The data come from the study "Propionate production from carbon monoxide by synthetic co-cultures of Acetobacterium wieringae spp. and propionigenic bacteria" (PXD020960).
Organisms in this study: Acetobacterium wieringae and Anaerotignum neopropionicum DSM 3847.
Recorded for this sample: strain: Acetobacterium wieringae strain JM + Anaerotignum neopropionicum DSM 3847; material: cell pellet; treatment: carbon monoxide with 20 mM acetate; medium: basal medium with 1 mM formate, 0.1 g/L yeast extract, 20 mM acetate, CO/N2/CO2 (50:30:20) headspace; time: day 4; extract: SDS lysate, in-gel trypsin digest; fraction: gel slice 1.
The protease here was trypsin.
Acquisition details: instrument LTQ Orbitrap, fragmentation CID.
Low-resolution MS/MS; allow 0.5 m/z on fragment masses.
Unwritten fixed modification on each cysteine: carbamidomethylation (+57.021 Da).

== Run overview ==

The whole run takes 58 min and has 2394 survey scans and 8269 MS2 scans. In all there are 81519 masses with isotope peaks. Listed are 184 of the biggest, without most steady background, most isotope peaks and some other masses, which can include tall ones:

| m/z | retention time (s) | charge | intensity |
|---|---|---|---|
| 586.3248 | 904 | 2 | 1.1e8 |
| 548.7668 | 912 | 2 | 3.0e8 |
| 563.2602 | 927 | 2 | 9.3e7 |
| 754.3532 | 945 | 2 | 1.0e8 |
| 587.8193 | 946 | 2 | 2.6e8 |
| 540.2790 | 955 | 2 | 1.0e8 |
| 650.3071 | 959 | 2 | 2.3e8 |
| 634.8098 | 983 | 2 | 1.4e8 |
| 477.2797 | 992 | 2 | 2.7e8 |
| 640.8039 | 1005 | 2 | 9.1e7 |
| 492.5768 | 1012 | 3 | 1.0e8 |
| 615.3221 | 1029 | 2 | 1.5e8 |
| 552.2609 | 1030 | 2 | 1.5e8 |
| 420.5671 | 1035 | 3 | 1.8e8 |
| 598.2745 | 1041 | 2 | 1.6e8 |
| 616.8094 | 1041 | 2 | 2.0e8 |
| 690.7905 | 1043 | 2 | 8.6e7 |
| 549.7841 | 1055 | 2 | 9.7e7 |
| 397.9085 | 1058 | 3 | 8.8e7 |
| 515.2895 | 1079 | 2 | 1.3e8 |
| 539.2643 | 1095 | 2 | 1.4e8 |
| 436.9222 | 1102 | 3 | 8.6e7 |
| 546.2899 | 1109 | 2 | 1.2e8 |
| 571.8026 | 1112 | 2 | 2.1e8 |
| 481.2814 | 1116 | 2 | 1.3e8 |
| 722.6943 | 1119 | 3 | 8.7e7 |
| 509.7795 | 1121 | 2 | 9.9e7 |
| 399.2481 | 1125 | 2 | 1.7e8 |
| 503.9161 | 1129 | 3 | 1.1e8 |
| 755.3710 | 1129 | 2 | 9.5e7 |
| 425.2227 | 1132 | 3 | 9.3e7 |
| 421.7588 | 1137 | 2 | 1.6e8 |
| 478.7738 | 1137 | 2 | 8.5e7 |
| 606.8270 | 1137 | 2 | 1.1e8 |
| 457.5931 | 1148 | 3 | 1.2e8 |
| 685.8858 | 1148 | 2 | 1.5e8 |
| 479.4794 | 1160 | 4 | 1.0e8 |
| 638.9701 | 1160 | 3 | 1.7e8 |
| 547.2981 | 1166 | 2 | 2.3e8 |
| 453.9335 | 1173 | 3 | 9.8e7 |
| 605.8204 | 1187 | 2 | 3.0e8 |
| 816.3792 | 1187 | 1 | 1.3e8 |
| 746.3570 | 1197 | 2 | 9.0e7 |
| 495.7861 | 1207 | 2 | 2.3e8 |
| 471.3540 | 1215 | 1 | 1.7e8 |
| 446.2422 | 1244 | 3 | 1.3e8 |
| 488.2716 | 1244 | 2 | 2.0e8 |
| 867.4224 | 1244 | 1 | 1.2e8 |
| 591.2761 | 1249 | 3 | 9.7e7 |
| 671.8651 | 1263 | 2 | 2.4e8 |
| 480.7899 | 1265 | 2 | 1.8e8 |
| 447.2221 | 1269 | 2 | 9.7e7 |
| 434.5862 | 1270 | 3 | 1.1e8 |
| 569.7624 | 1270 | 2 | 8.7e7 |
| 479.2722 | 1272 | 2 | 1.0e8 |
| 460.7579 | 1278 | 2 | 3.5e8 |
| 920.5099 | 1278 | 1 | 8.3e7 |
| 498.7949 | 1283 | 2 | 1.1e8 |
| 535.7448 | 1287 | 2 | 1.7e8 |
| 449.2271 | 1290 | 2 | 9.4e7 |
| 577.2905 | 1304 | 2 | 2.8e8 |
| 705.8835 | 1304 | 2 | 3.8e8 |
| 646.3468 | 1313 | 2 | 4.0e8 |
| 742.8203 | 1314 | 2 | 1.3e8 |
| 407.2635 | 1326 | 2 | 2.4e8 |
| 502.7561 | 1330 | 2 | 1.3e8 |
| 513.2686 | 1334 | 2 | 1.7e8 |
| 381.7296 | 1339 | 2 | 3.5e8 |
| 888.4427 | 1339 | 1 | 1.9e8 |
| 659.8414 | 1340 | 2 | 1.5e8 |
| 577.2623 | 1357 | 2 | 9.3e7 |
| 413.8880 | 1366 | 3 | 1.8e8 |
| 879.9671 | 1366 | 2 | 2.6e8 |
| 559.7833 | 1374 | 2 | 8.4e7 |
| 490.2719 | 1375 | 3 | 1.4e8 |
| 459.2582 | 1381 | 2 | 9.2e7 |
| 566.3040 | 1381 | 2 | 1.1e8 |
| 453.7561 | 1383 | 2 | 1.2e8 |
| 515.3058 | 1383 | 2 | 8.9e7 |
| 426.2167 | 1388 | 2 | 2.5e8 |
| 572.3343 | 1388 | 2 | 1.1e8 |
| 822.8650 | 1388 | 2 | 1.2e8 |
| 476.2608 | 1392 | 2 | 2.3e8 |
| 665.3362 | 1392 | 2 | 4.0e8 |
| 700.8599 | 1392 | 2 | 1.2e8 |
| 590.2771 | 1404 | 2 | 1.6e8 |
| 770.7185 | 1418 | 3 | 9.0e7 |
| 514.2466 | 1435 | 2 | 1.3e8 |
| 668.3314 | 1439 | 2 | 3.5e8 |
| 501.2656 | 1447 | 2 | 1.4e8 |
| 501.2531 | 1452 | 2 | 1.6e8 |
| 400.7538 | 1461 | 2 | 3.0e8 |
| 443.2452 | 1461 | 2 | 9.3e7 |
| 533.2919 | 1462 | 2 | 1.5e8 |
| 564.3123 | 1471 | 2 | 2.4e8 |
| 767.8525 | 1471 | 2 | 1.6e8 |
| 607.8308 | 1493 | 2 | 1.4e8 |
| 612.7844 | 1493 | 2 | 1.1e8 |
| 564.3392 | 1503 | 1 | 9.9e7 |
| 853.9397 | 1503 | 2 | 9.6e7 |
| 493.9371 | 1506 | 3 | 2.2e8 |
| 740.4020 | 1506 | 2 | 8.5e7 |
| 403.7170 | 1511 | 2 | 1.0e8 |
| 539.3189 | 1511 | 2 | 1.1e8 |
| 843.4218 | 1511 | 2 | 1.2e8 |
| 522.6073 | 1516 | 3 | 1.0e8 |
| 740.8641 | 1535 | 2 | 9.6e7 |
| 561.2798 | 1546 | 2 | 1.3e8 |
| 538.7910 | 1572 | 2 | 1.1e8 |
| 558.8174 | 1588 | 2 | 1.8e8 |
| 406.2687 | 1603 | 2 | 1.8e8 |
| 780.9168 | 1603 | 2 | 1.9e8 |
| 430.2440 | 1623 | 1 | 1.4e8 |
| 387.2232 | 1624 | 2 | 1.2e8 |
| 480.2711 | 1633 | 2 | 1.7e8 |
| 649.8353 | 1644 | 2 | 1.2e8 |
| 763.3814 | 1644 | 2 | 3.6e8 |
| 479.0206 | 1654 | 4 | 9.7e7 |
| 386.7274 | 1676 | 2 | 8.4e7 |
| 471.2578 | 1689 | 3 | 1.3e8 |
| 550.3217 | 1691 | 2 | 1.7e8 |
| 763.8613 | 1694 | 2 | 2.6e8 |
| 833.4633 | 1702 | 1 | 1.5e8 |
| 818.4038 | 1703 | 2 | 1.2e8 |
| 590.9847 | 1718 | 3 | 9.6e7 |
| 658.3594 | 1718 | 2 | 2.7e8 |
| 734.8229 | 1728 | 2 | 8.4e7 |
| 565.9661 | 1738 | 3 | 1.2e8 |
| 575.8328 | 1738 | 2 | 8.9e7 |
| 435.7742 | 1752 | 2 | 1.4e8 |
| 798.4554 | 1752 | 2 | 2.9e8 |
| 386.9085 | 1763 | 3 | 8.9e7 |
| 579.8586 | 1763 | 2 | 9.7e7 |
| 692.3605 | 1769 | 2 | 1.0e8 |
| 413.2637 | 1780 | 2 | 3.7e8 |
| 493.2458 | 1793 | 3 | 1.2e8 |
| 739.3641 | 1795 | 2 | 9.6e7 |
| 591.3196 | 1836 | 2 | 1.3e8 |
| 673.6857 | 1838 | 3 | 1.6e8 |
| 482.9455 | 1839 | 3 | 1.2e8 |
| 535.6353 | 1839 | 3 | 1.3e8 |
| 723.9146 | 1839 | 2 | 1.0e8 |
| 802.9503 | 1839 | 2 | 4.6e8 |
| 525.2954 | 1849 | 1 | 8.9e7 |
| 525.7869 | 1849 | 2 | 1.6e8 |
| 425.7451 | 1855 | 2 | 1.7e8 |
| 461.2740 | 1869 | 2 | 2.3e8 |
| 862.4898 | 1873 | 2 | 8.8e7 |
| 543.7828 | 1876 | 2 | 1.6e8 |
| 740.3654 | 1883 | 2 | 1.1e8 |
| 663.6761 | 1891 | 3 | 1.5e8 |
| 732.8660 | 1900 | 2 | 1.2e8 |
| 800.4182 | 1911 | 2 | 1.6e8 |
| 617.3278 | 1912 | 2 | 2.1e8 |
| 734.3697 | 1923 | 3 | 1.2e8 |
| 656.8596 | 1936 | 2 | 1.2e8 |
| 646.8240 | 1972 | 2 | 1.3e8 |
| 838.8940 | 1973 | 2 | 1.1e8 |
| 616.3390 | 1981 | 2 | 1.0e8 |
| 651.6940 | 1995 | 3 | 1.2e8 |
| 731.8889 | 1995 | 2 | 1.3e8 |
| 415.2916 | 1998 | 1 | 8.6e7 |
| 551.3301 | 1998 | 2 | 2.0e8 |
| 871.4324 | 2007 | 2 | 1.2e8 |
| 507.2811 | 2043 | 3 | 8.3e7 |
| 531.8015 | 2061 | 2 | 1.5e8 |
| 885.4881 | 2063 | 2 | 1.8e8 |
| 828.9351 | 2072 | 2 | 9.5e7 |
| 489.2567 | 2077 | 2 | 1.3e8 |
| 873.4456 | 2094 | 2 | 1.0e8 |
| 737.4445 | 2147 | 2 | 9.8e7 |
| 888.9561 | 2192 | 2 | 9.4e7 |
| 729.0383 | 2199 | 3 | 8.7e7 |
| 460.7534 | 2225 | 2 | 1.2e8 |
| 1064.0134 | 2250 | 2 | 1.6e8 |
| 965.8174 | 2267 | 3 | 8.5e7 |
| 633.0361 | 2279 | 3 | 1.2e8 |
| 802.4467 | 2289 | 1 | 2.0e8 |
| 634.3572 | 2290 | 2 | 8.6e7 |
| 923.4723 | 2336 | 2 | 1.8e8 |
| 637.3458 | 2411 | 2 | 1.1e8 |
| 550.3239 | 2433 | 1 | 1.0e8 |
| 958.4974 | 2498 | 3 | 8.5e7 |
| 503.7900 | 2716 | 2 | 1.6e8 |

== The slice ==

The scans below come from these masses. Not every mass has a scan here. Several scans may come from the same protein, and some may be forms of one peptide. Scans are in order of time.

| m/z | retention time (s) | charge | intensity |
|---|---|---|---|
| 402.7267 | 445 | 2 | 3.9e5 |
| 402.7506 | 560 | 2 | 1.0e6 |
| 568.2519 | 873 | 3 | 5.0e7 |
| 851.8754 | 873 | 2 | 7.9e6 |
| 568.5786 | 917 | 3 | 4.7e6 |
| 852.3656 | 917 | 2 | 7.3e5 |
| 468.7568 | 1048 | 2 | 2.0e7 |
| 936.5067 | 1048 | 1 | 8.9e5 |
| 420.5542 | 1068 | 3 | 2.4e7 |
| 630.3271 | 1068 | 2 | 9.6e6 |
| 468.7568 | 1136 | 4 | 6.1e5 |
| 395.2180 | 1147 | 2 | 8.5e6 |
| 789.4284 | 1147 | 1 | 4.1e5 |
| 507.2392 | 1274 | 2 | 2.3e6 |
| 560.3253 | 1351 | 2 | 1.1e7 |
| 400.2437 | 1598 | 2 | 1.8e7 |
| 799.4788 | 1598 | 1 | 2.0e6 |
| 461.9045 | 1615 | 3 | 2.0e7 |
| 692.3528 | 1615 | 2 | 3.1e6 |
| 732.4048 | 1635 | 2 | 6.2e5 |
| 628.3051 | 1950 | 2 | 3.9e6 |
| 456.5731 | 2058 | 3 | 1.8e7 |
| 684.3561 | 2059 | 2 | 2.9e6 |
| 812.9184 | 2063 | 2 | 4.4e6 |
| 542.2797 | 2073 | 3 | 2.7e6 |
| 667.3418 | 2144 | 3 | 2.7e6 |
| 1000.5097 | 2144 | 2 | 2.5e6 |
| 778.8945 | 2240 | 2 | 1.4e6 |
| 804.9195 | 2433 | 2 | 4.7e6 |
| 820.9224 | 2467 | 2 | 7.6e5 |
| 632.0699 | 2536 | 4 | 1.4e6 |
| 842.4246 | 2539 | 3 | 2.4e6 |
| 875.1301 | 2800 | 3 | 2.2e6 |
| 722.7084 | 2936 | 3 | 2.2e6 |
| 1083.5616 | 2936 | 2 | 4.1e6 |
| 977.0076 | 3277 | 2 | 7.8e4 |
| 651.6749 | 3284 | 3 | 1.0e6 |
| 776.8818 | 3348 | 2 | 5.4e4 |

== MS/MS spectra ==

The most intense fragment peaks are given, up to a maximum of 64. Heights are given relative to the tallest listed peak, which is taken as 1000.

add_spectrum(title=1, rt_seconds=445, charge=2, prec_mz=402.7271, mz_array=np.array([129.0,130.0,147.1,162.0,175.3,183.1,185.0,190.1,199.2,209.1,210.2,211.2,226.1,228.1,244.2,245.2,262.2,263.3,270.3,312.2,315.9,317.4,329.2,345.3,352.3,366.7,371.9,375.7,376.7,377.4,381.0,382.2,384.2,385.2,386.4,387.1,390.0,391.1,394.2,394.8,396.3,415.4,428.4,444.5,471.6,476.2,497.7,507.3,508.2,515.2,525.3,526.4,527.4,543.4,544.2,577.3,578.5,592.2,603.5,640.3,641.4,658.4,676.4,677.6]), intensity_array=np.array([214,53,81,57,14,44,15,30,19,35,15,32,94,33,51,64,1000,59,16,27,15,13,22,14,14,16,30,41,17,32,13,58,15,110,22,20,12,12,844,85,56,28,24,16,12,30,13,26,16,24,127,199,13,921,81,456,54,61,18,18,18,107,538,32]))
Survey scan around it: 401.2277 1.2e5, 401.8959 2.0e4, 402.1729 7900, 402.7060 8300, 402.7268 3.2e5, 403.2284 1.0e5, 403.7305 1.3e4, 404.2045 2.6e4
Explained peaks:
m/z 147.1: y_1+ +K
m/z 262.2: y_2+ +D
m/z 476.2: y_4+ +VD
m/z 577.3: y_5+ +T
m/z 676.4: y_6+ +V
m/z 228.1: b_2+ +KV
m/z 329.2: b_3+ +T
m/z 428.4: b_4+ +V
m/z 543.4: b_5+ +D
m/z 658.4: b_6+ +D
m/z 244.2: y_2-H2O+
m/z 245.2: y_2-NH3+
m/z 211.2: b_2-NH3+
m/z 312.2: b_3-NH3+
m/z 525.3: b_5-H2O+
m/z 526.4: b_5-NH3+
m/z 394.2: p-H2O++
m/z 527.4: b_5-NH3+ iso1
m/z 544.2: b_5+ iso1
m/z 578.5: y_5+ iso1
m/z 677.6: y_6+ iso1
Hits: {"KVTVDDK": "confident, 99%"}

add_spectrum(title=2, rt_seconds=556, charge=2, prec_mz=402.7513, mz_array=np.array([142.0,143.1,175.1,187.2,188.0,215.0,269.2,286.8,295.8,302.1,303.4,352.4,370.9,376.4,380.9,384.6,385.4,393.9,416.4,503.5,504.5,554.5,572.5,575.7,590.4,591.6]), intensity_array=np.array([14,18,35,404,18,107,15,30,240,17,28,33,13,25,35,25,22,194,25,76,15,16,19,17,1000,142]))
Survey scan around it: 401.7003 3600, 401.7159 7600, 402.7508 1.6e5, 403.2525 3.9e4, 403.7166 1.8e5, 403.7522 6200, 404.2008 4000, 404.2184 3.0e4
Explained peaks:
m/z 175.1: y_1+ +R
m/z 303.4: y_2+ +K
m/z 416.4: y_3+ +I
m/z 503.5: y_4+ +S
m/z 590.4: y_5+ +S
m/z 295.8: y_5++
m/z 352.4: y_6++ +I
m/z 215.0: b_2+ +TI
m/z 286.8: y_5-H2O++
m/z 187.2: a_2+
m/z 393.9: p-H2O++
m/z 504.5: y_4+ iso1
m/z 591.6: y_5+ iso1
Hits: {"TISSIKR": "confident, 99%"}

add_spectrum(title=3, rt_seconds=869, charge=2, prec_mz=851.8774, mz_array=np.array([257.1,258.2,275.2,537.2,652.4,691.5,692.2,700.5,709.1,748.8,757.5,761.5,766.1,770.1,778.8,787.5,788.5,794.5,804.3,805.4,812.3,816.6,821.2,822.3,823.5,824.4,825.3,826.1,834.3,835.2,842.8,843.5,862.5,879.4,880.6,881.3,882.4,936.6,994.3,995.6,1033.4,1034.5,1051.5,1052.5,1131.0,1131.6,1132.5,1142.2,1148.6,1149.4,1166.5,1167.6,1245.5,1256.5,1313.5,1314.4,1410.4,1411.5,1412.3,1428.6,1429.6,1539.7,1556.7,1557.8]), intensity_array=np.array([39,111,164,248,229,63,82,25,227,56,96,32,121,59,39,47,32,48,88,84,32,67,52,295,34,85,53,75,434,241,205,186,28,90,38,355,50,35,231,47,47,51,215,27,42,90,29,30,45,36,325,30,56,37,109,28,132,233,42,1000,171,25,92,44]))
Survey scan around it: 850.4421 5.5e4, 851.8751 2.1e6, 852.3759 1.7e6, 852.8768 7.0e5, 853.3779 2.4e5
Explained peaks:
m/z 275.2: y_2+ +QK
m/z 537.2: y_4+ +FD
m/z 652.4: y_5+ +D
m/z 824.4: y_7+ +GD
m/z 881.3: y_8+ +G
m/z 994.3: y_9+ +L
m/z 1131.6: y_10+ +H
m/z 1245.5: y_11+ +N
m/z 766.1: y_14++ +NGN
m/z 822.3: b_8+
m/z 879.4: b_9+ +G
m/z 1051.5: b_11+ +GD
m/z 1166.5: b_12+ +D
m/z 1313.5: b_13+ +F
m/z 1428.6: b_14+ +D
m/z 1556.7: b_15+ +Q
m/z 778.8: b_15++
m/z 257.1: y_2-H2O+
m/z 258.2: y_2-NH3+
m/z 692.2: b_7-NH3+
m/z 804.3: b_8-H2O+
m/z 862.5: b_9-NH3+
m/z 1033.4: b_11-H2O+
m/z 1034.5: b_11-NH3+
m/z 1411.5: b_14-NH3+
m/z 1539.7: b_15-NH3+
m/z 709.1: y_13++ or b_7+
m/z 842.8: p-H2O++
m/z 825.3: y_7+ iso1
m/z 882.4: y_8+ iso1
m/z 1052.5: b_11+ iso1
m/z 1132.5: y_10+ iso1
m/z 1167.6: b_12+ iso1
m/z 1314.4: b_13+ iso1
m/z 1412.3: b_14-NH3+ iso1
m/z 1429.6: b_14+ iso1
m/z 1557.8: b_15+ iso1
Hits: {"ATNGNNHLGGDDFDQK": "confident, 99%"}

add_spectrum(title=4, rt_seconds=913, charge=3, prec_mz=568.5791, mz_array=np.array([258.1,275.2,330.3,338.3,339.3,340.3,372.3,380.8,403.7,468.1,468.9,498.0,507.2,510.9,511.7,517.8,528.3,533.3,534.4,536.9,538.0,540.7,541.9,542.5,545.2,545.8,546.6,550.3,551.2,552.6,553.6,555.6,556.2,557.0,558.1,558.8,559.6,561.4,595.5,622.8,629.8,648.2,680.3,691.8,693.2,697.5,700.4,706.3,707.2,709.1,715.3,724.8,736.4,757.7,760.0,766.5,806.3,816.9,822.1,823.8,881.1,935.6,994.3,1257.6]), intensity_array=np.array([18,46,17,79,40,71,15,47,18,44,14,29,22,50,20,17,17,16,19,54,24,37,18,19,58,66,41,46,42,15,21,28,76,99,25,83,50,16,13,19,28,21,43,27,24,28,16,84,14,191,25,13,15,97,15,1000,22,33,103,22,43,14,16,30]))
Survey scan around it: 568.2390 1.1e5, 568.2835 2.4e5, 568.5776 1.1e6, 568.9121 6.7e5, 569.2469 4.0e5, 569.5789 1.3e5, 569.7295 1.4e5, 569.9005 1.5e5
Explained peaks:
m/z 881.1: y_8+
m/z 680.3: y_12++
m/z 709.1: y_13++ +G
m/z 766.5: y_14++ +N[Deamidated]
m/z 816.9: y_15++ +T
m/z 715.3: b_14++
m/z 557.0: y_10-H2O++
m/z 706.3: b_14-H2O++
m/z 757.7: y_14-NH3++ or y_14-H2O++
Hits: {"ATN[Deamidated]GNNHLGGDDFDQK": "probable, 90%"}

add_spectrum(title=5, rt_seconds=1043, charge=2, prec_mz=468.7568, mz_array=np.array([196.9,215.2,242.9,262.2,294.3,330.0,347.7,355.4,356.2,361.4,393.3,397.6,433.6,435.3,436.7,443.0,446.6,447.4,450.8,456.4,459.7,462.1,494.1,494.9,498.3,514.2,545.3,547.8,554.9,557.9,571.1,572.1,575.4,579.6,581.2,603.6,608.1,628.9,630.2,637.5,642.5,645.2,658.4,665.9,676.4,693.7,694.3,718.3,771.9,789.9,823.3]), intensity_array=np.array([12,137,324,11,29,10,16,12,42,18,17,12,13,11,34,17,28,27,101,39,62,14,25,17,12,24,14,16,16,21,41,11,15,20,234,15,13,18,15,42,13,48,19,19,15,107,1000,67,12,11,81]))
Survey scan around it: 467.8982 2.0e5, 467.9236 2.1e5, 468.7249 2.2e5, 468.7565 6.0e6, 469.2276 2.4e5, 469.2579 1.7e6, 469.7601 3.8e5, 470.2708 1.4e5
Explained peaks:
m/z 494.1: y_4+
m/z 581.2: y_5+ +S
m/z 694.3: y_6+ +L
m/z 823.3: y_7+ +E
m/z 242.9: b_2+ +IE
m/z 356.2: b_3+ +L
m/z 215.2: a_2+
m/z 459.7: p-H2O++
Hits: {"IELSTVM[Oxidation]K": "confident, 99%"}

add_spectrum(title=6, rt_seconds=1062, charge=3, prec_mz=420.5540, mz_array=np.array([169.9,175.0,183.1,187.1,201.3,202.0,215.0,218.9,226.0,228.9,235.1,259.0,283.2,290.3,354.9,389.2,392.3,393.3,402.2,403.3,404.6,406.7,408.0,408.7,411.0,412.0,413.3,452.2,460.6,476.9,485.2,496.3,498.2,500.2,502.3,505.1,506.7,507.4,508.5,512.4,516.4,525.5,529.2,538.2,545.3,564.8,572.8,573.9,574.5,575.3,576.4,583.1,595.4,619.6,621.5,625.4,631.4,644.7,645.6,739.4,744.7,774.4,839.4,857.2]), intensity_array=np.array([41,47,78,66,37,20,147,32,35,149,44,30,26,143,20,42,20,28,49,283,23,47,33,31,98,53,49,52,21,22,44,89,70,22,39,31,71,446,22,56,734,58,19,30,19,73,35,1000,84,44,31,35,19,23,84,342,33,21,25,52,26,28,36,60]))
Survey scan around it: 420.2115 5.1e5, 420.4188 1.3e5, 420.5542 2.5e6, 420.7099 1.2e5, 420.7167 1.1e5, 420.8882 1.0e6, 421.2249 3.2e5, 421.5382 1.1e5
Explained peaks:
m/z 290.3: y_2+ +DR
m/z 403.3: y_3+ +I
m/z 516.4: y_4+ +L
m/z 645.6: y_5+ +E
m/z 774.4: y_6+ +E
m/z 573.9: y_9++ +DEK
m/z 228.9: b_2+ +LD
m/z 507.4: y_8-H2O++
m/z 201.3: a_2+
Hits: {"LDEKEELIDR": "confident, 99%"}

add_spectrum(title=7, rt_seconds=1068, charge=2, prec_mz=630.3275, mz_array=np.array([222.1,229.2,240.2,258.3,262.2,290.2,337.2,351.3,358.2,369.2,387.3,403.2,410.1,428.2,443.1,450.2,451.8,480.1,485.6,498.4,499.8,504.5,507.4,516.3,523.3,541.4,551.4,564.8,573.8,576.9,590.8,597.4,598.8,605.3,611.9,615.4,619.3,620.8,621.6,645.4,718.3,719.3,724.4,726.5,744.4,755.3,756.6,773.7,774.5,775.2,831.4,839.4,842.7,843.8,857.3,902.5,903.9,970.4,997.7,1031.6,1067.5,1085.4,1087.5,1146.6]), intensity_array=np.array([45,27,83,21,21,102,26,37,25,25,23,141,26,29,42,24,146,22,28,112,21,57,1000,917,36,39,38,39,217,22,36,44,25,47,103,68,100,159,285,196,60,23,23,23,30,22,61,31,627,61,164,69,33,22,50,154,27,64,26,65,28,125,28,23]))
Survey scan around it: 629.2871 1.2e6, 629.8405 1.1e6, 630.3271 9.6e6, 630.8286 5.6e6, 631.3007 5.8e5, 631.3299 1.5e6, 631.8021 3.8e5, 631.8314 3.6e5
Same neutral mass as scan 6, in a different charge state and at about the same time. The peaks in common include that scan's b_2+, y_2+, y_3+, y_4+, y_5+, y_6+ and y_9++.
Explained peaks:
m/z 290.2: y_2+ +DR
m/z 403.2: y_3+ +I
m/z 516.3: y_4+ +L
m/z 645.4: y_5+ +E
m/z 774.5: y_6+ +E
m/z 902.5: y_7+ +K
m/z 451.8: y_7++
m/z 1031.6: y_8+ +E
m/z 1146.6: y_9+ +D
m/z 573.8: y_9++
m/z 229.2: b_2+ +LD
m/z 358.2: b_3+ +E
m/z 615.4: b_5+ +KE
m/z 744.4: b_6+ +E
m/z 970.4: b_8+ +LI
m/z 1085.4: b_9+ +D
m/z 498.4: y_4-H2O+
m/z 507.4: y_8-H2O++
m/z 597.4: b_5-H2O+
m/z 726.5: b_6-H2O+
m/z 839.4: b_7-H2O+
m/z 1067.5: b_9-H2O+
m/z 621.6: p-H2O++
Hits: {"LDEKEELIDR": "confident, 99%"}

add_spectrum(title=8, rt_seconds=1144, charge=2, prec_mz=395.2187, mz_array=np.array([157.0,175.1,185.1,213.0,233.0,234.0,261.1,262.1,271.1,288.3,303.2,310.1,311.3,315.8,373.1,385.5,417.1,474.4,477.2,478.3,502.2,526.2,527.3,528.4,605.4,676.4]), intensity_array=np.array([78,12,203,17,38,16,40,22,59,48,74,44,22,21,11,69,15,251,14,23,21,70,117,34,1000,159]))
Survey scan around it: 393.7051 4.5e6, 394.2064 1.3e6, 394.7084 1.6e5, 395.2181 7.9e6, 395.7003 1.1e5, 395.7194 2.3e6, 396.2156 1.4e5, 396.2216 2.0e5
Explained peaks:
m/z 175.1: y_1+ +R
m/z 474.4: y_4+ +GEI
m/z 605.4: y_5+ +M
m/z 303.2: y_5++
m/z 676.4: y_6+ +A
m/z 185.1: b_2+ +IA
m/z 502.2: b_5+ +MGE
m/z 271.1: y_2-NH3+
Hits: {"IAMGEIR": "confident, 99%"}

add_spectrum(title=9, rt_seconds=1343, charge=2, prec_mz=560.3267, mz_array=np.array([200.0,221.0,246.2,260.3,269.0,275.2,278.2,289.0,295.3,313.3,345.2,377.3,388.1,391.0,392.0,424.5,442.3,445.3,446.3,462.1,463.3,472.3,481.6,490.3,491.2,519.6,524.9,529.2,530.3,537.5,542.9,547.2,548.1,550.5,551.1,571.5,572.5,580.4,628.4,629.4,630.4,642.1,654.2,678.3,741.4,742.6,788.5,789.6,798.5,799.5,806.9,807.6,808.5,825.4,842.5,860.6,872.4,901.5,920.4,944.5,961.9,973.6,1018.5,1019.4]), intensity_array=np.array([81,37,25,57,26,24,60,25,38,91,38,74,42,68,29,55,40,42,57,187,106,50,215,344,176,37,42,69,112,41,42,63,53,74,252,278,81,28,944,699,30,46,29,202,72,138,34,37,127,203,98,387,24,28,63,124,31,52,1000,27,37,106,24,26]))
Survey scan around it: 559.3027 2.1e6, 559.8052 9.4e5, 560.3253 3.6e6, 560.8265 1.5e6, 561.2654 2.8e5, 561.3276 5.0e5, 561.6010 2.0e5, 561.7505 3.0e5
Explained peaks:
m/z 278.2: y_2+ +MK
m/z 377.3: y_3+ +V
m/z 678.3: y_6+ +LST
m/z 807.6: y_7+ +E
m/z 920.4: y_8+ +I
m/z 200.0: b_2+ +AK
m/z 313.3: b_3+ +I
m/z 442.3: b_4+ +E
m/z 842.5: b_8+
m/z 973.6: b_9+ +M
m/z 547.2: y_5-H2O+
m/z 789.6: y_7-H2O+
m/z 295.3: b_3-H2O+
m/z 537.5: b_5-H2O+
m/z 825.4: b_8-NH3+
m/z 551.1: p-H2O++
m/z 808.5: y_7+ iso1
Hits: {"AKIELSTVMK": "confident, 99%"}

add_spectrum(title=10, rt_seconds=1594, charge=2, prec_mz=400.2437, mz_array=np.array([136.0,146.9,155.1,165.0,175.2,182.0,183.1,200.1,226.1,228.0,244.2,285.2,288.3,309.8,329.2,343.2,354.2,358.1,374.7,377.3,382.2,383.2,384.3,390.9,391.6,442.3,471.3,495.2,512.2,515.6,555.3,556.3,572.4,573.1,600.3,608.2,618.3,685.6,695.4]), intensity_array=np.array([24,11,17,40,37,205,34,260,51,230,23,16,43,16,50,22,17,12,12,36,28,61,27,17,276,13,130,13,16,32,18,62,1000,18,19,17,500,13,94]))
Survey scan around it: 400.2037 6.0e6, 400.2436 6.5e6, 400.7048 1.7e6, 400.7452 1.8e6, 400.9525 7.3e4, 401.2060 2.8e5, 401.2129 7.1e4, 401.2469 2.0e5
Explained peaks:
m/z 175.2: y_1+ +R
m/z 288.3: y_2+ +L
m/z 572.4: y_5+ +GNL
m/z 343.2: y_6++ +L
m/z 382.2: b_4-NH3+
m/z 200.1: a_2+
m/z 391.6: p-H2O++
Hits: {"NLGNLLR": "probable, 85%"}

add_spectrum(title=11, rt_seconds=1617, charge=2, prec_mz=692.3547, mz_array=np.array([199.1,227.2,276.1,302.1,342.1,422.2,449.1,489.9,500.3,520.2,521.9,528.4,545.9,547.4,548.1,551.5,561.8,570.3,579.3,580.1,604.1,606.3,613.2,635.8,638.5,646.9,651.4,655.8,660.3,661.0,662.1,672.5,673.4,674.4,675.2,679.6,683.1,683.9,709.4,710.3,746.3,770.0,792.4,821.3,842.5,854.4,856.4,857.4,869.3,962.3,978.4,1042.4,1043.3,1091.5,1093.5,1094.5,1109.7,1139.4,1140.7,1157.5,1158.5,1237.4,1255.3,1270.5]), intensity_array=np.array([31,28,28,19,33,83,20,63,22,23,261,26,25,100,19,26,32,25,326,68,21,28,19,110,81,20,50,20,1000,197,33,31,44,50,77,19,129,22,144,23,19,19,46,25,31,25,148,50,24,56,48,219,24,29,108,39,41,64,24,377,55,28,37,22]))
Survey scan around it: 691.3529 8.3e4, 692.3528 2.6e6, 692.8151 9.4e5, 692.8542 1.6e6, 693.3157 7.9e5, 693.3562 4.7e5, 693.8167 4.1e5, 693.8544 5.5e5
Explained peaks:
m/z 422.2: y_3+ +FKK
m/z 638.5: y_5+ +SE
m/z 709.4: y_6+ +A
m/z 856.4: y_7+ +M[Oxidation]
m/z 1042.4: y_8+ +W
m/z 521.9: y_8++
m/z 1157.5: y_9+ +D
m/z 579.3: y_9++
m/z 1270.5: y_10+ +I
m/z 635.8: y_10++
m/z 227.2: b_2+ +II
m/z 342.1: b_3+ +D
m/z 528.4: b_4+ +W
m/z 675.2: b_5+ +M[Oxidation]
m/z 746.3: b_6+ +A
m/z 962.3: b_8+ +SE
m/z 1237.4: b_10+ +FK
m/z 1139.4: y_9-H2O+
m/z 1091.5: b_9-H2O+
m/z 199.1: a_2+
m/z 500.3: a_4+
m/z 683.1: p-H2O++
m/z 710.3: y_6+ iso1
m/z 857.4: y_7+ iso1
m/z 1043.3: y_8+ iso1
m/z 1158.5: y_9+ iso1
Hits: {"IIDWM[Oxidation]ASEFKK": "confident, 99%"}

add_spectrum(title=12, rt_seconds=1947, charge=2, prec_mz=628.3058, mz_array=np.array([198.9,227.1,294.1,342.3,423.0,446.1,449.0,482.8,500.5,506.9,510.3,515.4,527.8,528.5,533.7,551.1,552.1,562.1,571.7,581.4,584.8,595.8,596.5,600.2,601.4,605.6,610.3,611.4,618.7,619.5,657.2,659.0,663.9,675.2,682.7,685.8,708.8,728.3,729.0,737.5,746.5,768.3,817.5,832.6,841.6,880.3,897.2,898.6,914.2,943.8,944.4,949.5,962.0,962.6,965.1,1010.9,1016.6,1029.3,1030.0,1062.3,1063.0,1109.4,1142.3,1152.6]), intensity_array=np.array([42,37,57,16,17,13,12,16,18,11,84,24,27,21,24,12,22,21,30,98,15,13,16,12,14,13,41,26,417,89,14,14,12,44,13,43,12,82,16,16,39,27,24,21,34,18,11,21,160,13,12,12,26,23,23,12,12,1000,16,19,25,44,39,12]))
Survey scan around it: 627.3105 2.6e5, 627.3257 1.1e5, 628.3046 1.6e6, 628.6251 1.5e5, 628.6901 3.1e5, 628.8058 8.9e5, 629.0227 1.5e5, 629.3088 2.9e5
Relative to scan 11, the neutral mass is about 128.10 Da lighter. Shared peaks include scan 11's b_2+, b_5+, b_6+ and b_8+. Moved by the same mass: scan 11's b_10+ to 1109.4 (b_9+ here), y_3+ to 294.1 (y_2+ here), y_6+ to 581.4 (y_5+ here), y_7+ to 728.3 (y_6+ here), y_8+ to 914.2 (y_7+ here).
Explained peaks:
m/z 294.1: y_2+ +FK
m/z 581.4: y_5+ +ASE
m/z 728.3: y_6+ +M[Oxidation]
m/z 914.2: y_7+ +W
m/z 1029.3: y_8+ +D
m/z 515.4: y_8++
m/z 1142.3: y_9+ +I
m/z 571.7: y_9++
m/z 227.1: b_2+ +II
m/z 675.2: b_5+ +DWM[Oxidation]
m/z 746.5: b_6+ +A
m/z 962.6: b_8+ +SE
m/z 1109.4: b_9+ +F
m/z 198.9: a_2+
m/z 510.3: y_4+ or b_4-H2O+
m/z 619.5: p-H2O++
Hits: {"IIDWM[Oxidation]ASEFK": "confident, 99%"}

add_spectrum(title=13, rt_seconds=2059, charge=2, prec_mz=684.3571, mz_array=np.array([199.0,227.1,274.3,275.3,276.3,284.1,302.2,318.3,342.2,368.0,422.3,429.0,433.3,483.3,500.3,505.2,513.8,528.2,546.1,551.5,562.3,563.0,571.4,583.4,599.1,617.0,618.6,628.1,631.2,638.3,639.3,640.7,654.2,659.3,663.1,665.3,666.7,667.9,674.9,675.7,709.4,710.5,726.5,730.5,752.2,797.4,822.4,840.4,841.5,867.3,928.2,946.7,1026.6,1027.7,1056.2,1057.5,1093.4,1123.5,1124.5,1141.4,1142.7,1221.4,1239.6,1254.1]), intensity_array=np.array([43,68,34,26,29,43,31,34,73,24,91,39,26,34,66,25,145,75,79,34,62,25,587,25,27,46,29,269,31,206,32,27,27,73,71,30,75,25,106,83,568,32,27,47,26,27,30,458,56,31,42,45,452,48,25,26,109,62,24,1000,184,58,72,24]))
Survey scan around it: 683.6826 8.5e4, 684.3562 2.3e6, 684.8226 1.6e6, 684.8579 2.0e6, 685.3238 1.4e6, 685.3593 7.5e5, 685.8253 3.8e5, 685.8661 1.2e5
Against scan 11, the neutral mass is about 16.00 Da lighter. Recurring here: scan 11's b_2+, b_3+, b_4+, y_3+, y_5+ and y_6+. Shifted by that mass, divided by the ion's charge: that scan's b_5+ to 659.3, b_6+ to 730.5, y_7+ to 840.4, y_8+ to 1026.6, y_8++ to 513.8.
Explained peaks:
m/z 422.3: y_3+ +FKK
m/z 551.5: y_4+ +E
m/z 638.3: y_5+ +S
m/z 709.4: y_6+ +A
m/z 840.4: y_7+ +M
m/z 1026.6: y_8+ +W
m/z 513.8: y_8++
m/z 1141.4: y_9+ +D
m/z 571.4: y_9++
m/z 628.1: y_10++ +I
m/z 227.1: b_2+ +II
m/z 342.2: b_3+ +D
m/z 528.2: b_4+ +W
m/z 659.3: b_5+ +M
m/z 730.5: b_6+ +A
m/z 1093.4: b_9+ +SEF
m/z 822.4: y_7-H2O+
m/z 1123.5: y_9-H2O+
m/z 199.0: a_2+
m/z 500.3: a_4+
m/z 674.9: p-H2O++
m/z 639.3: y_5+ iso1
m/z 710.5: y_6+ iso1
m/z 841.5: y_7+ iso1
m/z 1027.7: y_8+ iso1
Hits: {"IIDWMASEFKK": "confident, 99%"}

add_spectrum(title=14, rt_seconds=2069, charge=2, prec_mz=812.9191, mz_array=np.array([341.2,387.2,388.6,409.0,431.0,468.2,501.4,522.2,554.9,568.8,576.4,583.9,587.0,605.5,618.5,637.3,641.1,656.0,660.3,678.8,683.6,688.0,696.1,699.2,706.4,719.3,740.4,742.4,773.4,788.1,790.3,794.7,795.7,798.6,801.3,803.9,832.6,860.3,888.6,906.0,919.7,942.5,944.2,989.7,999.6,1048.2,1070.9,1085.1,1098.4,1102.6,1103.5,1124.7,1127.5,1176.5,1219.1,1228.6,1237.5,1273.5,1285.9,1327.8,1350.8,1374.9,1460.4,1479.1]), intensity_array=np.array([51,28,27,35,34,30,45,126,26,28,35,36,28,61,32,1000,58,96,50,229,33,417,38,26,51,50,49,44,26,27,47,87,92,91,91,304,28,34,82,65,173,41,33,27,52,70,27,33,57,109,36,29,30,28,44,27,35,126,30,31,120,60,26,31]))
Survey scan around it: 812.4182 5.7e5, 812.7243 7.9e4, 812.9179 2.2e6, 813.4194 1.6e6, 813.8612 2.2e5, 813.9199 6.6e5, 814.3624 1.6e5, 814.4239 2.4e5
Explained peaks:
m/z 501.4: y_4+
m/z 719.3: y_6+ +AM[Oxidation]
m/z 919.7: y_8+ +IS
m/z 1273.5: y_11+ +PQE
m/z 637.3: y_11++
m/z 1374.9: y_12+ +T
m/z 688.0: y_12++
m/z 706.4: b_6+
m/z 1124.7: b_10+
m/z 1237.5: b_11+ +I
m/z 1350.8: b_12+ +L
m/z 801.3: b_7-H2O+
m/z 888.6: b_8-H2O+
m/z 803.9: p-H2O++
Hits: {"SYTPQEISAM[Oxidation]ILQK": "confident, 99%"}

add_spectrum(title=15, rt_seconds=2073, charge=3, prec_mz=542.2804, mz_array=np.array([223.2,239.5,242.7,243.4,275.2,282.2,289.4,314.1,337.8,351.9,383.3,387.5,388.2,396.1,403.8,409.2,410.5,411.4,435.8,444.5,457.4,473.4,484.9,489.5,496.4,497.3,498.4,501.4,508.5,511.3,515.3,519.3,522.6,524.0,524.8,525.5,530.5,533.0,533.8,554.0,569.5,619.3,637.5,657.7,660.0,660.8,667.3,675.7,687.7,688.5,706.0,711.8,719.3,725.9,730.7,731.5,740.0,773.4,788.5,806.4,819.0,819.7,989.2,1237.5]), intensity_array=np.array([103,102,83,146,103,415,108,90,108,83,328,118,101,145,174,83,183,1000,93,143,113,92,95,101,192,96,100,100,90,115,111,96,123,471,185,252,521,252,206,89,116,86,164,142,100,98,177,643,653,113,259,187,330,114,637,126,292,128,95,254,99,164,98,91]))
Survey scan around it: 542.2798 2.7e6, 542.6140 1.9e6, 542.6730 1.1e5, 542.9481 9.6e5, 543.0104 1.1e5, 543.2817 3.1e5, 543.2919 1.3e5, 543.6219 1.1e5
The same neutral mass as scan 14, in a different charge state and at about the same time. Shared peaks include that scan's b_11+, y_4+, y_6+, y_11++ and y_12++.
Explained peaks:
m/z 275.2: y_2+ +QK
m/z 388.2: y_3+ +L
m/z 501.4: y_4+ +I
m/z 719.3: y_6+ +AM[Oxidation]
m/z 806.4: y_7+ +S
m/z 403.8: y_7++
m/z 637.5: y_11++
m/z 687.7: y_12++ +T
m/z 351.9: b_3+ +SYT
m/z 410.5: b_7++
m/z 489.5: b_9++ +SA
m/z 1237.5: b_11+ +M[Oxidation]I
m/z 619.3: b_11++
m/z 675.7: b_12++ +L
m/z 740.0: b_13++ +Q
m/z 730.7: b_13-H2O++
m/z 223.2: a_2+
Hits: {"SYTPQEISAM[Oxidation]ILQK": "confident, 99%"}

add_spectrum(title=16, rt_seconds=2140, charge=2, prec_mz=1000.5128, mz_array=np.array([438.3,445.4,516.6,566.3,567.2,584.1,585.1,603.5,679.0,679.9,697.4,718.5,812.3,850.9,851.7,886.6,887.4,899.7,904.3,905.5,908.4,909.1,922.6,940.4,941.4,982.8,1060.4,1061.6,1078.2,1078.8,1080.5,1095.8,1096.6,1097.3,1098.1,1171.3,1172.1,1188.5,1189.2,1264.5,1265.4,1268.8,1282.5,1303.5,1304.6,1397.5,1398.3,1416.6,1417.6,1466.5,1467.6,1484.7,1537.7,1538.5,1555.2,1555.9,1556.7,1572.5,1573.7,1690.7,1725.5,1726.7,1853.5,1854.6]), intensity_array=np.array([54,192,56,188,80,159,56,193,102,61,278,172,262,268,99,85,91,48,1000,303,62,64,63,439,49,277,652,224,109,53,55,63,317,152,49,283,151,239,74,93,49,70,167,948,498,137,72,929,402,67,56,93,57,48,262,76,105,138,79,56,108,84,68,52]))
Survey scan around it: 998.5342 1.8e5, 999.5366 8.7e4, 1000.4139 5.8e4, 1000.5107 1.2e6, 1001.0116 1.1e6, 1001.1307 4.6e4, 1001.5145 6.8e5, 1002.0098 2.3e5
Explained peaks:
m/z 445.4: y_4+
m/z 718.5: y_7+ +DSA
m/z 904.3: y_8+ +W
m/z 1060.4: y_10+ +GV
m/z 1188.5: y_11+ +Q
m/z 1303.5: y_12+ +D
m/z 1416.6: y_13+ +I
m/z 850.9: y_16++ +QGV
m/z 908.4: y_17++ +D
m/z 584.1: b_6+
m/z 697.4: b_7+ +I
m/z 812.3: b_8+ +D
m/z 940.4: b_9+ +Q
m/z 1096.6: b_11+ +GV
m/z 1282.5: b_12+ +W
m/z 1397.5: b_13+ +D
m/z 1484.7: b_14+ +S
m/z 887.4: y_8-NH3+
m/z 566.3: b_6-H2O+
m/z 1264.5: b_12-H2O+
m/z 1466.5: b_14-H2O+
m/z 1537.7: b_15-H2O+
m/z 585.1: b_6+ iso1
m/z 905.5: y_8+ iso1
m/z 941.4: b_9+ iso1
m/z 1061.6: y_10+ iso1
m/z 1265.4: b_12-H2O+ iso1
m/z 1304.6: y_12+ iso1
m/z 1398.3: b_13+ iso1
m/z 1417.6: y_13+ iso1
Hits: {"ALDQGVIDQGVWDSAGLQK": "confident, 99%"}

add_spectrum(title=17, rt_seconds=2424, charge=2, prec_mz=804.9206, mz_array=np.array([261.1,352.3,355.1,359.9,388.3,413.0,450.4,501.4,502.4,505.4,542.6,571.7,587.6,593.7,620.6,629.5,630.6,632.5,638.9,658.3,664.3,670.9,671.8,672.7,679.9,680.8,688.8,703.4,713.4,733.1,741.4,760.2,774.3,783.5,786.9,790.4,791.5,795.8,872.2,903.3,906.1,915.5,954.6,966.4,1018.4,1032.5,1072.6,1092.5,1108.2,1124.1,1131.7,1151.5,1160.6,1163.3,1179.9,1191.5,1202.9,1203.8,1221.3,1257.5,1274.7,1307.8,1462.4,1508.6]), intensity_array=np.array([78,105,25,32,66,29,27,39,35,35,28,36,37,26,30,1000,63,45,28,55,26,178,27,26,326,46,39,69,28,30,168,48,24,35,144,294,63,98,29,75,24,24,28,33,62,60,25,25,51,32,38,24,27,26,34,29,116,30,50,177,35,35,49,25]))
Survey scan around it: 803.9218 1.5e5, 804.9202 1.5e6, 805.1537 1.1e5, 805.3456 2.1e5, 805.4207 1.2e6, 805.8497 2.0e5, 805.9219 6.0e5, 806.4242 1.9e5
Against scan 15, this peptide measures about 15.99 Da lighter. The peaks in common include scan 15's b_3+, y_3+ and y_4+. Moved by the same mass, divided by the ion's charge: that scan's y_6+ to 703.4, y_7+ to 790.4, y_11++ to 629.5, y_12++ to 679.9.
Explained peaks:
m/z 388.3: y_3+ +LQK
m/z 501.4: y_4+ +I
m/z 632.5: y_5+ +M
m/z 703.4: y_6+ +A
m/z 790.4: y_7+ +S
m/z 1032.5: y_9+ +EI
m/z 1160.6: y_10+ +Q
m/z 1257.5: y_11+ +P
m/z 629.5: y_11++
m/z 679.9: y_12++ +T
m/z 352.3: b_3+ +SYT
m/z 670.9: y_12-H2O++
m/z 795.8: p-H2O++
m/z 791.5: y_7+ iso1
Hits: {"SYTPQEISAMILQK": "confident, 99%"}

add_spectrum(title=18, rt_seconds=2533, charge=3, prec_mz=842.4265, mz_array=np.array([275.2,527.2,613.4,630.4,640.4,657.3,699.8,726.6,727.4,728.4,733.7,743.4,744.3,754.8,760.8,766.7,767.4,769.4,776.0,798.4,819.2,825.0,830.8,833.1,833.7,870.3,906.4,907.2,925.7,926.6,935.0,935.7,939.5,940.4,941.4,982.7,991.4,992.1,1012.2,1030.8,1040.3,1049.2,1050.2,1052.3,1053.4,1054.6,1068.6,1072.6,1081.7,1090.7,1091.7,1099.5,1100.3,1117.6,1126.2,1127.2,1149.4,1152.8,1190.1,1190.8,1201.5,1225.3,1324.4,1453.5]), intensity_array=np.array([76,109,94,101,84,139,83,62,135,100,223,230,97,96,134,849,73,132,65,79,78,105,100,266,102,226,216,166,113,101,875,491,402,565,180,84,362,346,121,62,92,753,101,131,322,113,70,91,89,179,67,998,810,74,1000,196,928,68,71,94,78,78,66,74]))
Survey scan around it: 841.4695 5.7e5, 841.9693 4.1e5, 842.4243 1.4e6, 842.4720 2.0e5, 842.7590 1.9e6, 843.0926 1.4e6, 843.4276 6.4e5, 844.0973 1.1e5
Explained peaks:
m/z 275.2: y_2+ +QK
m/z 527.2: y_4+ +HD
m/z 640.4: y_5+ +I
m/z 769.4: y_6+ +E
m/z 870.3: y_7+ +T
m/z 1072.6: y_9+ +TT
m/z 1201.5: y_10+ +E
m/z 776.0: y_13++ +HIV
m/z 833.1: y_14++ +N
m/z 906.4: y_15++ +F
m/z 935.0: y_16++ +G
m/z 991.4: y_17++ +L
m/z 1049.2: y_18++ +D
m/z 699.8: y_18+++
m/z 1099.5: y_19++ +T
m/z 733.7: y_19+++
m/z 1149.4: y_20++ +V
m/z 766.7: y_20+++
m/z 657.3: b_6+
m/z 613.4: b_11++
m/z 727.4: b_13++ +VE
m/z 1068.6: b_19++
m/z 1126.2: b_20++ +D
m/z 1190.1: b_21++ +Q
m/z 982.7: y_17-H2O++
m/z 1090.7: y_19-H2O++
Hits: {"DIVTDLGFNHIVETTTEIHDQK": "confident, 99%"}

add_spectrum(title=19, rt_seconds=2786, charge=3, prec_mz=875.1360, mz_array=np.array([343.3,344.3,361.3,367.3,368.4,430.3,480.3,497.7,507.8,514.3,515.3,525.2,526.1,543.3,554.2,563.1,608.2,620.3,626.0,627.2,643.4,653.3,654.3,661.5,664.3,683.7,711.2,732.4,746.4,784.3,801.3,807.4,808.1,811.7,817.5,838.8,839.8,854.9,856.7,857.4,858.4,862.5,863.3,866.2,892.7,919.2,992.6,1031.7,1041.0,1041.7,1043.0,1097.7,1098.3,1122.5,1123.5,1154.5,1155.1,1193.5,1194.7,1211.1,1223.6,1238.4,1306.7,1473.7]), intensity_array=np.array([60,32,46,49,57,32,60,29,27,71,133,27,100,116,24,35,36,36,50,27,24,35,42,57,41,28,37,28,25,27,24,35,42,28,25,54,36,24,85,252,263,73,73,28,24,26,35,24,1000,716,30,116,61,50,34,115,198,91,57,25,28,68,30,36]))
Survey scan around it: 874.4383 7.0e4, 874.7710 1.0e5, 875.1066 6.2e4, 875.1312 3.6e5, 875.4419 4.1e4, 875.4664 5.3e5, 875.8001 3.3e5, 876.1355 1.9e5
Explained peaks:
m/z 1193.5: y_10+
m/z 862.5: y_16++
m/z 919.2: y_17++ +I
m/z 992.6: y_18++ +F
m/z 1041.0: y_19++ +P
m/z 1097.7: y_20++ +L
m/z 1154.5: y_21++ +N
m/z 1211.1: y_22++ +I
m/z 430.3: b_4+
m/z 543.3: b_5+ +L
m/z 525.2: b_5-H2O+
m/z 526.1: b_5-NH3+
m/z 515.3: a_5+
m/z 1194.7: y_10+ iso1
Hits: {"SDINLPFITATAEGPQHLELSLTR": "probable, 90%"}

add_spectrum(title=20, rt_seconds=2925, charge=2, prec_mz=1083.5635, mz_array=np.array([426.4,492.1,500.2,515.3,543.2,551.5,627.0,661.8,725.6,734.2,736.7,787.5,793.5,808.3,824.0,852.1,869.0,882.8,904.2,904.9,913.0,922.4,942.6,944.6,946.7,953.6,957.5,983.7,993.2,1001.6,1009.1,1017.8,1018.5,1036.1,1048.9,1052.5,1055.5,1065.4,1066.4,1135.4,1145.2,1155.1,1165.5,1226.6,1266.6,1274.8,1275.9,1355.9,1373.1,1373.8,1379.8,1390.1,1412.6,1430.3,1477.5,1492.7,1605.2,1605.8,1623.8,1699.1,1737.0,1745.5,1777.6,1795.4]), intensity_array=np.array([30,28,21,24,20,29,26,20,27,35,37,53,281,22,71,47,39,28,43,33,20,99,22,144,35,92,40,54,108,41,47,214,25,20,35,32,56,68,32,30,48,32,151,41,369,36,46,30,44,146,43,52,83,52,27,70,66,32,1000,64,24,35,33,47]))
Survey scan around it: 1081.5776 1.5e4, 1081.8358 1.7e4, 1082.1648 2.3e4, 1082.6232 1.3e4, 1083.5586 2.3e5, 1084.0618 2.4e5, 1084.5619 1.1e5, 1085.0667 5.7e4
Explained peaks:
m/z 793.5: y_7+
m/z 922.4: y_8+ +E
m/z 993.2: y_9+ +A
m/z 1165.5: y_11+ +AT
m/z 1266.6: y_12+ +T
m/z 1379.8: y_13+ +I
m/z 1623.8: y_15+ +PF
m/z 1737.0: y_16+ +L
m/z 869.0: y_16++
m/z 543.2: b_5+
m/z 787.5: b_7+ +PF
m/z 1001.6: b_9+ +IT
m/z 1373.8: b_13+
m/z 953.6: b_18++
m/z 1017.8: b_19++ +E
m/z 1605.8: y_15-H2O+
m/z 1055.5: b_10-NH3+
m/z 1226.6: b_12-H2O+
m/z 1412.6: b_14-H2O+
m/z 944.6: b_18-H2O++
m/z 515.3: a_5+
Hits: {"SDINLPFITATAEGPQHLEL": "confident, 99%"}

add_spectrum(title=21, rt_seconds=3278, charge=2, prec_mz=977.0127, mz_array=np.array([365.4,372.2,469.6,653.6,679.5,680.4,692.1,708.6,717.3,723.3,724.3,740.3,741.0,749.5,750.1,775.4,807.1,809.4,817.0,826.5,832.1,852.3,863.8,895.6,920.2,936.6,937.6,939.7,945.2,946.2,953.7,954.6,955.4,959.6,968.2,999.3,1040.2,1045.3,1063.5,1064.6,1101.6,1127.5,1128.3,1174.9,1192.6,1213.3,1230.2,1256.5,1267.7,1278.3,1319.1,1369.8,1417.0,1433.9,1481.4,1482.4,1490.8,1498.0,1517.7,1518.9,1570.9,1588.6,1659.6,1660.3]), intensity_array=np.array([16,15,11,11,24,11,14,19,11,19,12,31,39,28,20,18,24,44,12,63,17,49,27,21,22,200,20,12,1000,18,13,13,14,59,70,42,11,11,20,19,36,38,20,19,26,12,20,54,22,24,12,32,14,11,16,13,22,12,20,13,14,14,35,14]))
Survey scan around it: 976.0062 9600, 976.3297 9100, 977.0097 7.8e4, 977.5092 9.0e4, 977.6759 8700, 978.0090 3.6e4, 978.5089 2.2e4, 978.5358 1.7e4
Explained peaks:
m/z 852.3: y_8+
m/z 999.3: y_9+ +F
m/z 1127.5: y_10+ +K
m/z 1256.5: y_11+ +E
m/z 749.5: y_13++ +QI
m/z 826.5: b_7+
m/z 1101.6: b_9+ +KF
m/z 1659.6: b_15+
m/z 740.3: y_13-H2O++
m/z 679.5: b_6-H2O+
m/z 809.4: b_7-NH3+
m/z 936.6: b_8-H2O+
m/z 937.6: b_8-H2O+ iso1
m/z 1128.3: y_10+ iso1
Hits: {"NLLDQIEKFESSLAAM[Oxidation]K": "probable, 90%"}

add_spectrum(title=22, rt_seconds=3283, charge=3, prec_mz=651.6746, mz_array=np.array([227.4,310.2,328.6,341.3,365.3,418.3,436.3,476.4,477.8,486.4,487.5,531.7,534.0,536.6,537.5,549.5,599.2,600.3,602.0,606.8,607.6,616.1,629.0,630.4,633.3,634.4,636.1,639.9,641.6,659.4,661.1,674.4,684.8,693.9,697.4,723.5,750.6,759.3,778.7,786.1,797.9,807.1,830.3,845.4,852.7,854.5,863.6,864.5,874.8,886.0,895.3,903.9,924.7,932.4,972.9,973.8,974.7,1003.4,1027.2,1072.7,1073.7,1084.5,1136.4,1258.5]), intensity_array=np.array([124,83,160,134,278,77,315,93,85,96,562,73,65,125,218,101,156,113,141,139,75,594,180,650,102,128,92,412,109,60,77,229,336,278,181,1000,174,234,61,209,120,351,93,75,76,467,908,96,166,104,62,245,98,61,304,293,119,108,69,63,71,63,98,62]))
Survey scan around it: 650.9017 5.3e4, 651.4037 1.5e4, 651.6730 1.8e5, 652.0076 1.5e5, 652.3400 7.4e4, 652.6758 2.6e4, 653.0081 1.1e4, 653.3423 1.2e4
Explained peaks:
m/z 365.3: y_3+ +AM[Oxidation]K
m/z 436.3: y_4+ +A
m/z 549.5: y_5+ +L
m/z 723.5: y_7+ +SS
m/z 629.0: y_11++
m/z 807.1: y_14++ +DQI
m/z 863.6: y_15++ +L
m/z 341.3: b_3+ +NLL
m/z 697.4: b_6+ +DQI
m/z 477.8: b_8++ +EK
m/z 616.1: b_10++ +FE
m/z 659.4: b_11++ +S
m/z 759.3: b_13++ +SL
m/z 830.3: b_15++ +AA
m/z 903.9: b_16++ +M[Oxidation]
m/z 693.9: b_12-H2O++
m/z 750.6: b_13-H2O++
m/z 786.1: b_14-H2O++
Hits: {"NLLDQIEKFESSLAAM[Oxidation]K": "confident, 99%"}

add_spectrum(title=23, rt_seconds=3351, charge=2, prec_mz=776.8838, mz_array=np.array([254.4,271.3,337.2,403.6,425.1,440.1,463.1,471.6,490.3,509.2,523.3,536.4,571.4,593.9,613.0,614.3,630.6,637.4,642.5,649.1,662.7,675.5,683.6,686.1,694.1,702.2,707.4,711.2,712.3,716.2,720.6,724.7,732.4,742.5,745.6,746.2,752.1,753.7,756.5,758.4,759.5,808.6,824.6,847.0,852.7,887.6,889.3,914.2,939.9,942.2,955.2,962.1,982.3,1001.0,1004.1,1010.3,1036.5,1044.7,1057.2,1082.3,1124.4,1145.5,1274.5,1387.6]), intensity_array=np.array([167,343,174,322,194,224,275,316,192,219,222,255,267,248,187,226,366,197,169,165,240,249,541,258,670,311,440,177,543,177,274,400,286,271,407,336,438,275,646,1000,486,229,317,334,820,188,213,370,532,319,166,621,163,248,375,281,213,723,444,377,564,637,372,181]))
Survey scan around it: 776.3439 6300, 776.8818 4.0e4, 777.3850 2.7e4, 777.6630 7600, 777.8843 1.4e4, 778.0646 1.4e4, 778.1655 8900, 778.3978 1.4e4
Explained peaks:
m/z 509.2: y_4+
m/z 1010.3: y_8+
m/z 1124.4: y_9+ +N
m/z 614.3: b_6+
m/z 711.2: b_7+ +P
m/z 1145.5: b_10+ +M[Oxidation]WT
m/z 1274.5: b_11+ +E
m/z 1387.6: b_12+ +L
Hits: {"IAMINAPM[Oxidation]WTELF": "probable, 85%", "IAMINAPMW[Oxidation]TELF": "unlikely, 10%"}

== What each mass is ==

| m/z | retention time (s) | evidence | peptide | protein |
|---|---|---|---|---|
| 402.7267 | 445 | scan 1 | KVTVDDK | dnaK |
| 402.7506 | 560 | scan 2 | TISSIKR | dnaK |
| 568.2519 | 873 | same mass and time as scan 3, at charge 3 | ATNGNNHLGGDDFDQK | dnaK |
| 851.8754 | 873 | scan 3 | ATNGNNHLGGDDFDQK | dnaK |
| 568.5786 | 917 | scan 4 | ATN[Deamidated]GNNHLGGDDFDQK | dnaK |
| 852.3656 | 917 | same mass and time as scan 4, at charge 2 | ATN[Deamidated]GNNHLGGDDFDQK | dnaK |
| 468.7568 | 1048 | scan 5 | IELSTVM[Oxidation]K | dnaK |
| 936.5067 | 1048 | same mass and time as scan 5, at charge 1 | IELSTVM[Oxidation]K | dnaK |
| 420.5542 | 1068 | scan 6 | LDEKEELIDR | Prephenate dehydrogenase (A0A5D0WJ02) |
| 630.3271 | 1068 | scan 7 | LDEKEELIDR | Prephenate dehydrogenase (A0A5D0WJ02) |
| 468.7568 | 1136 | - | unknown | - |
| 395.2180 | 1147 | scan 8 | IAMGEIR | Prephenate dehydrogenase (A0A5D0WJ02) |
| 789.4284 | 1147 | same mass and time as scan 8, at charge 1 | IAMGEIR | Prephenate dehydrogenase (A0A5D0WJ02) |
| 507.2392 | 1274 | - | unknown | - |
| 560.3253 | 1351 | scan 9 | AKIELSTVMK | dnaK |
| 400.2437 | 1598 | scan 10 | NLGNLLR | Prephenate dehydrogenase (A0A5D0WJ02) |
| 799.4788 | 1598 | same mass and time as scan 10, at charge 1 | NLGNLLR | Prephenate dehydrogenase (A0A5D0WJ02) |
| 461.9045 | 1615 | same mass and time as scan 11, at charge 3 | IIDWM[Oxidation]ASEFKK | dnaK |
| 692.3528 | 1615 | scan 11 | IIDWM[Oxidation]ASEFKK | dnaK |
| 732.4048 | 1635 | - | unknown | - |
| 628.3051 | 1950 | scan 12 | IIDWM[Oxidation]ASEFK | dnaK |
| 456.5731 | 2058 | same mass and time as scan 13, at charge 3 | IIDWMASEFKK | dnaK |
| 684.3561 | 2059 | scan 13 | IIDWMASEFKK | dnaK |
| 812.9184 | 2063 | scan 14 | SYTPQEISAM[Oxidation]ILQK | dnaK |
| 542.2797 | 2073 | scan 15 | SYTPQEISAM[Oxidation]ILQK | dnaK |
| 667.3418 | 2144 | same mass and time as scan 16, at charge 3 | ALDQGVIDQGVWDSAGLQK | Prephenate dehydrogenase (A0A5D0WJ02) |
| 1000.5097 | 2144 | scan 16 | ALDQGVIDQGVWDSAGLQK | Prephenate dehydrogenase (A0A5D0WJ02) |
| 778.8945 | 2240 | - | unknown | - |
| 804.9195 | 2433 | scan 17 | SYTPQEISAMILQK | dnaK |
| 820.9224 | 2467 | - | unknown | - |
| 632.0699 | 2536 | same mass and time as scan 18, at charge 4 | DIVTDLGFNHIVETTTEIHDQK | Prephenate dehydrogenase (A0A5D0WJ02) |
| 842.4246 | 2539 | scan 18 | DIVTDLGFNHIVETTTEIHDQK | Prephenate dehydrogenase (A0A5D0WJ02) |
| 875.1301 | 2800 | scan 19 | SDINLPFITATAEGPQHLELSLTR | dnaK |
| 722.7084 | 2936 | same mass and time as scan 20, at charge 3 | SDINLPFITATAEGPQHLEL | dnaK |
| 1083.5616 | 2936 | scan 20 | SDINLPFITATAEGPQHLEL | dnaK |
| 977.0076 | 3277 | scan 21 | NLLDQIEKFESSLAAM[Oxidation]K | Prephenate dehydrogenase (A0A5D0WJ02) |
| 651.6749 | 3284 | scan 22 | NLLDQIEKFESSLAAM[Oxidation]K | Prephenate dehydrogenase (A0A5D0WJ02) |
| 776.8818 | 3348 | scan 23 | IAMINAPM[Oxidation]WTELF (site uncertain) | Prephenate dehydrogenase (A0A5D0WJ02) |

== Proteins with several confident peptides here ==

- Scans 1, 2, 3, 4, 5, 9, 11, 12, 13, 14, 15, 17, 19 and 20: 10 peptides of Chaperone protein DnaK (dnaK, A0A5D0WN69). These scans cover residues 67-73, 80-100, 193-219 and 242-275 of its 608 residues.
- Scans 6, 7, 8, 10, 16, 18, 21, 22 and 23: 7 peptides of Prephenate dehydrogenase (FXB42_12895, A0A5D0WJ02). These scans cover residues 46-64, 111-117, 167-188, 226-238, 244-260, 265-274 and 283-289 of its 297 residues.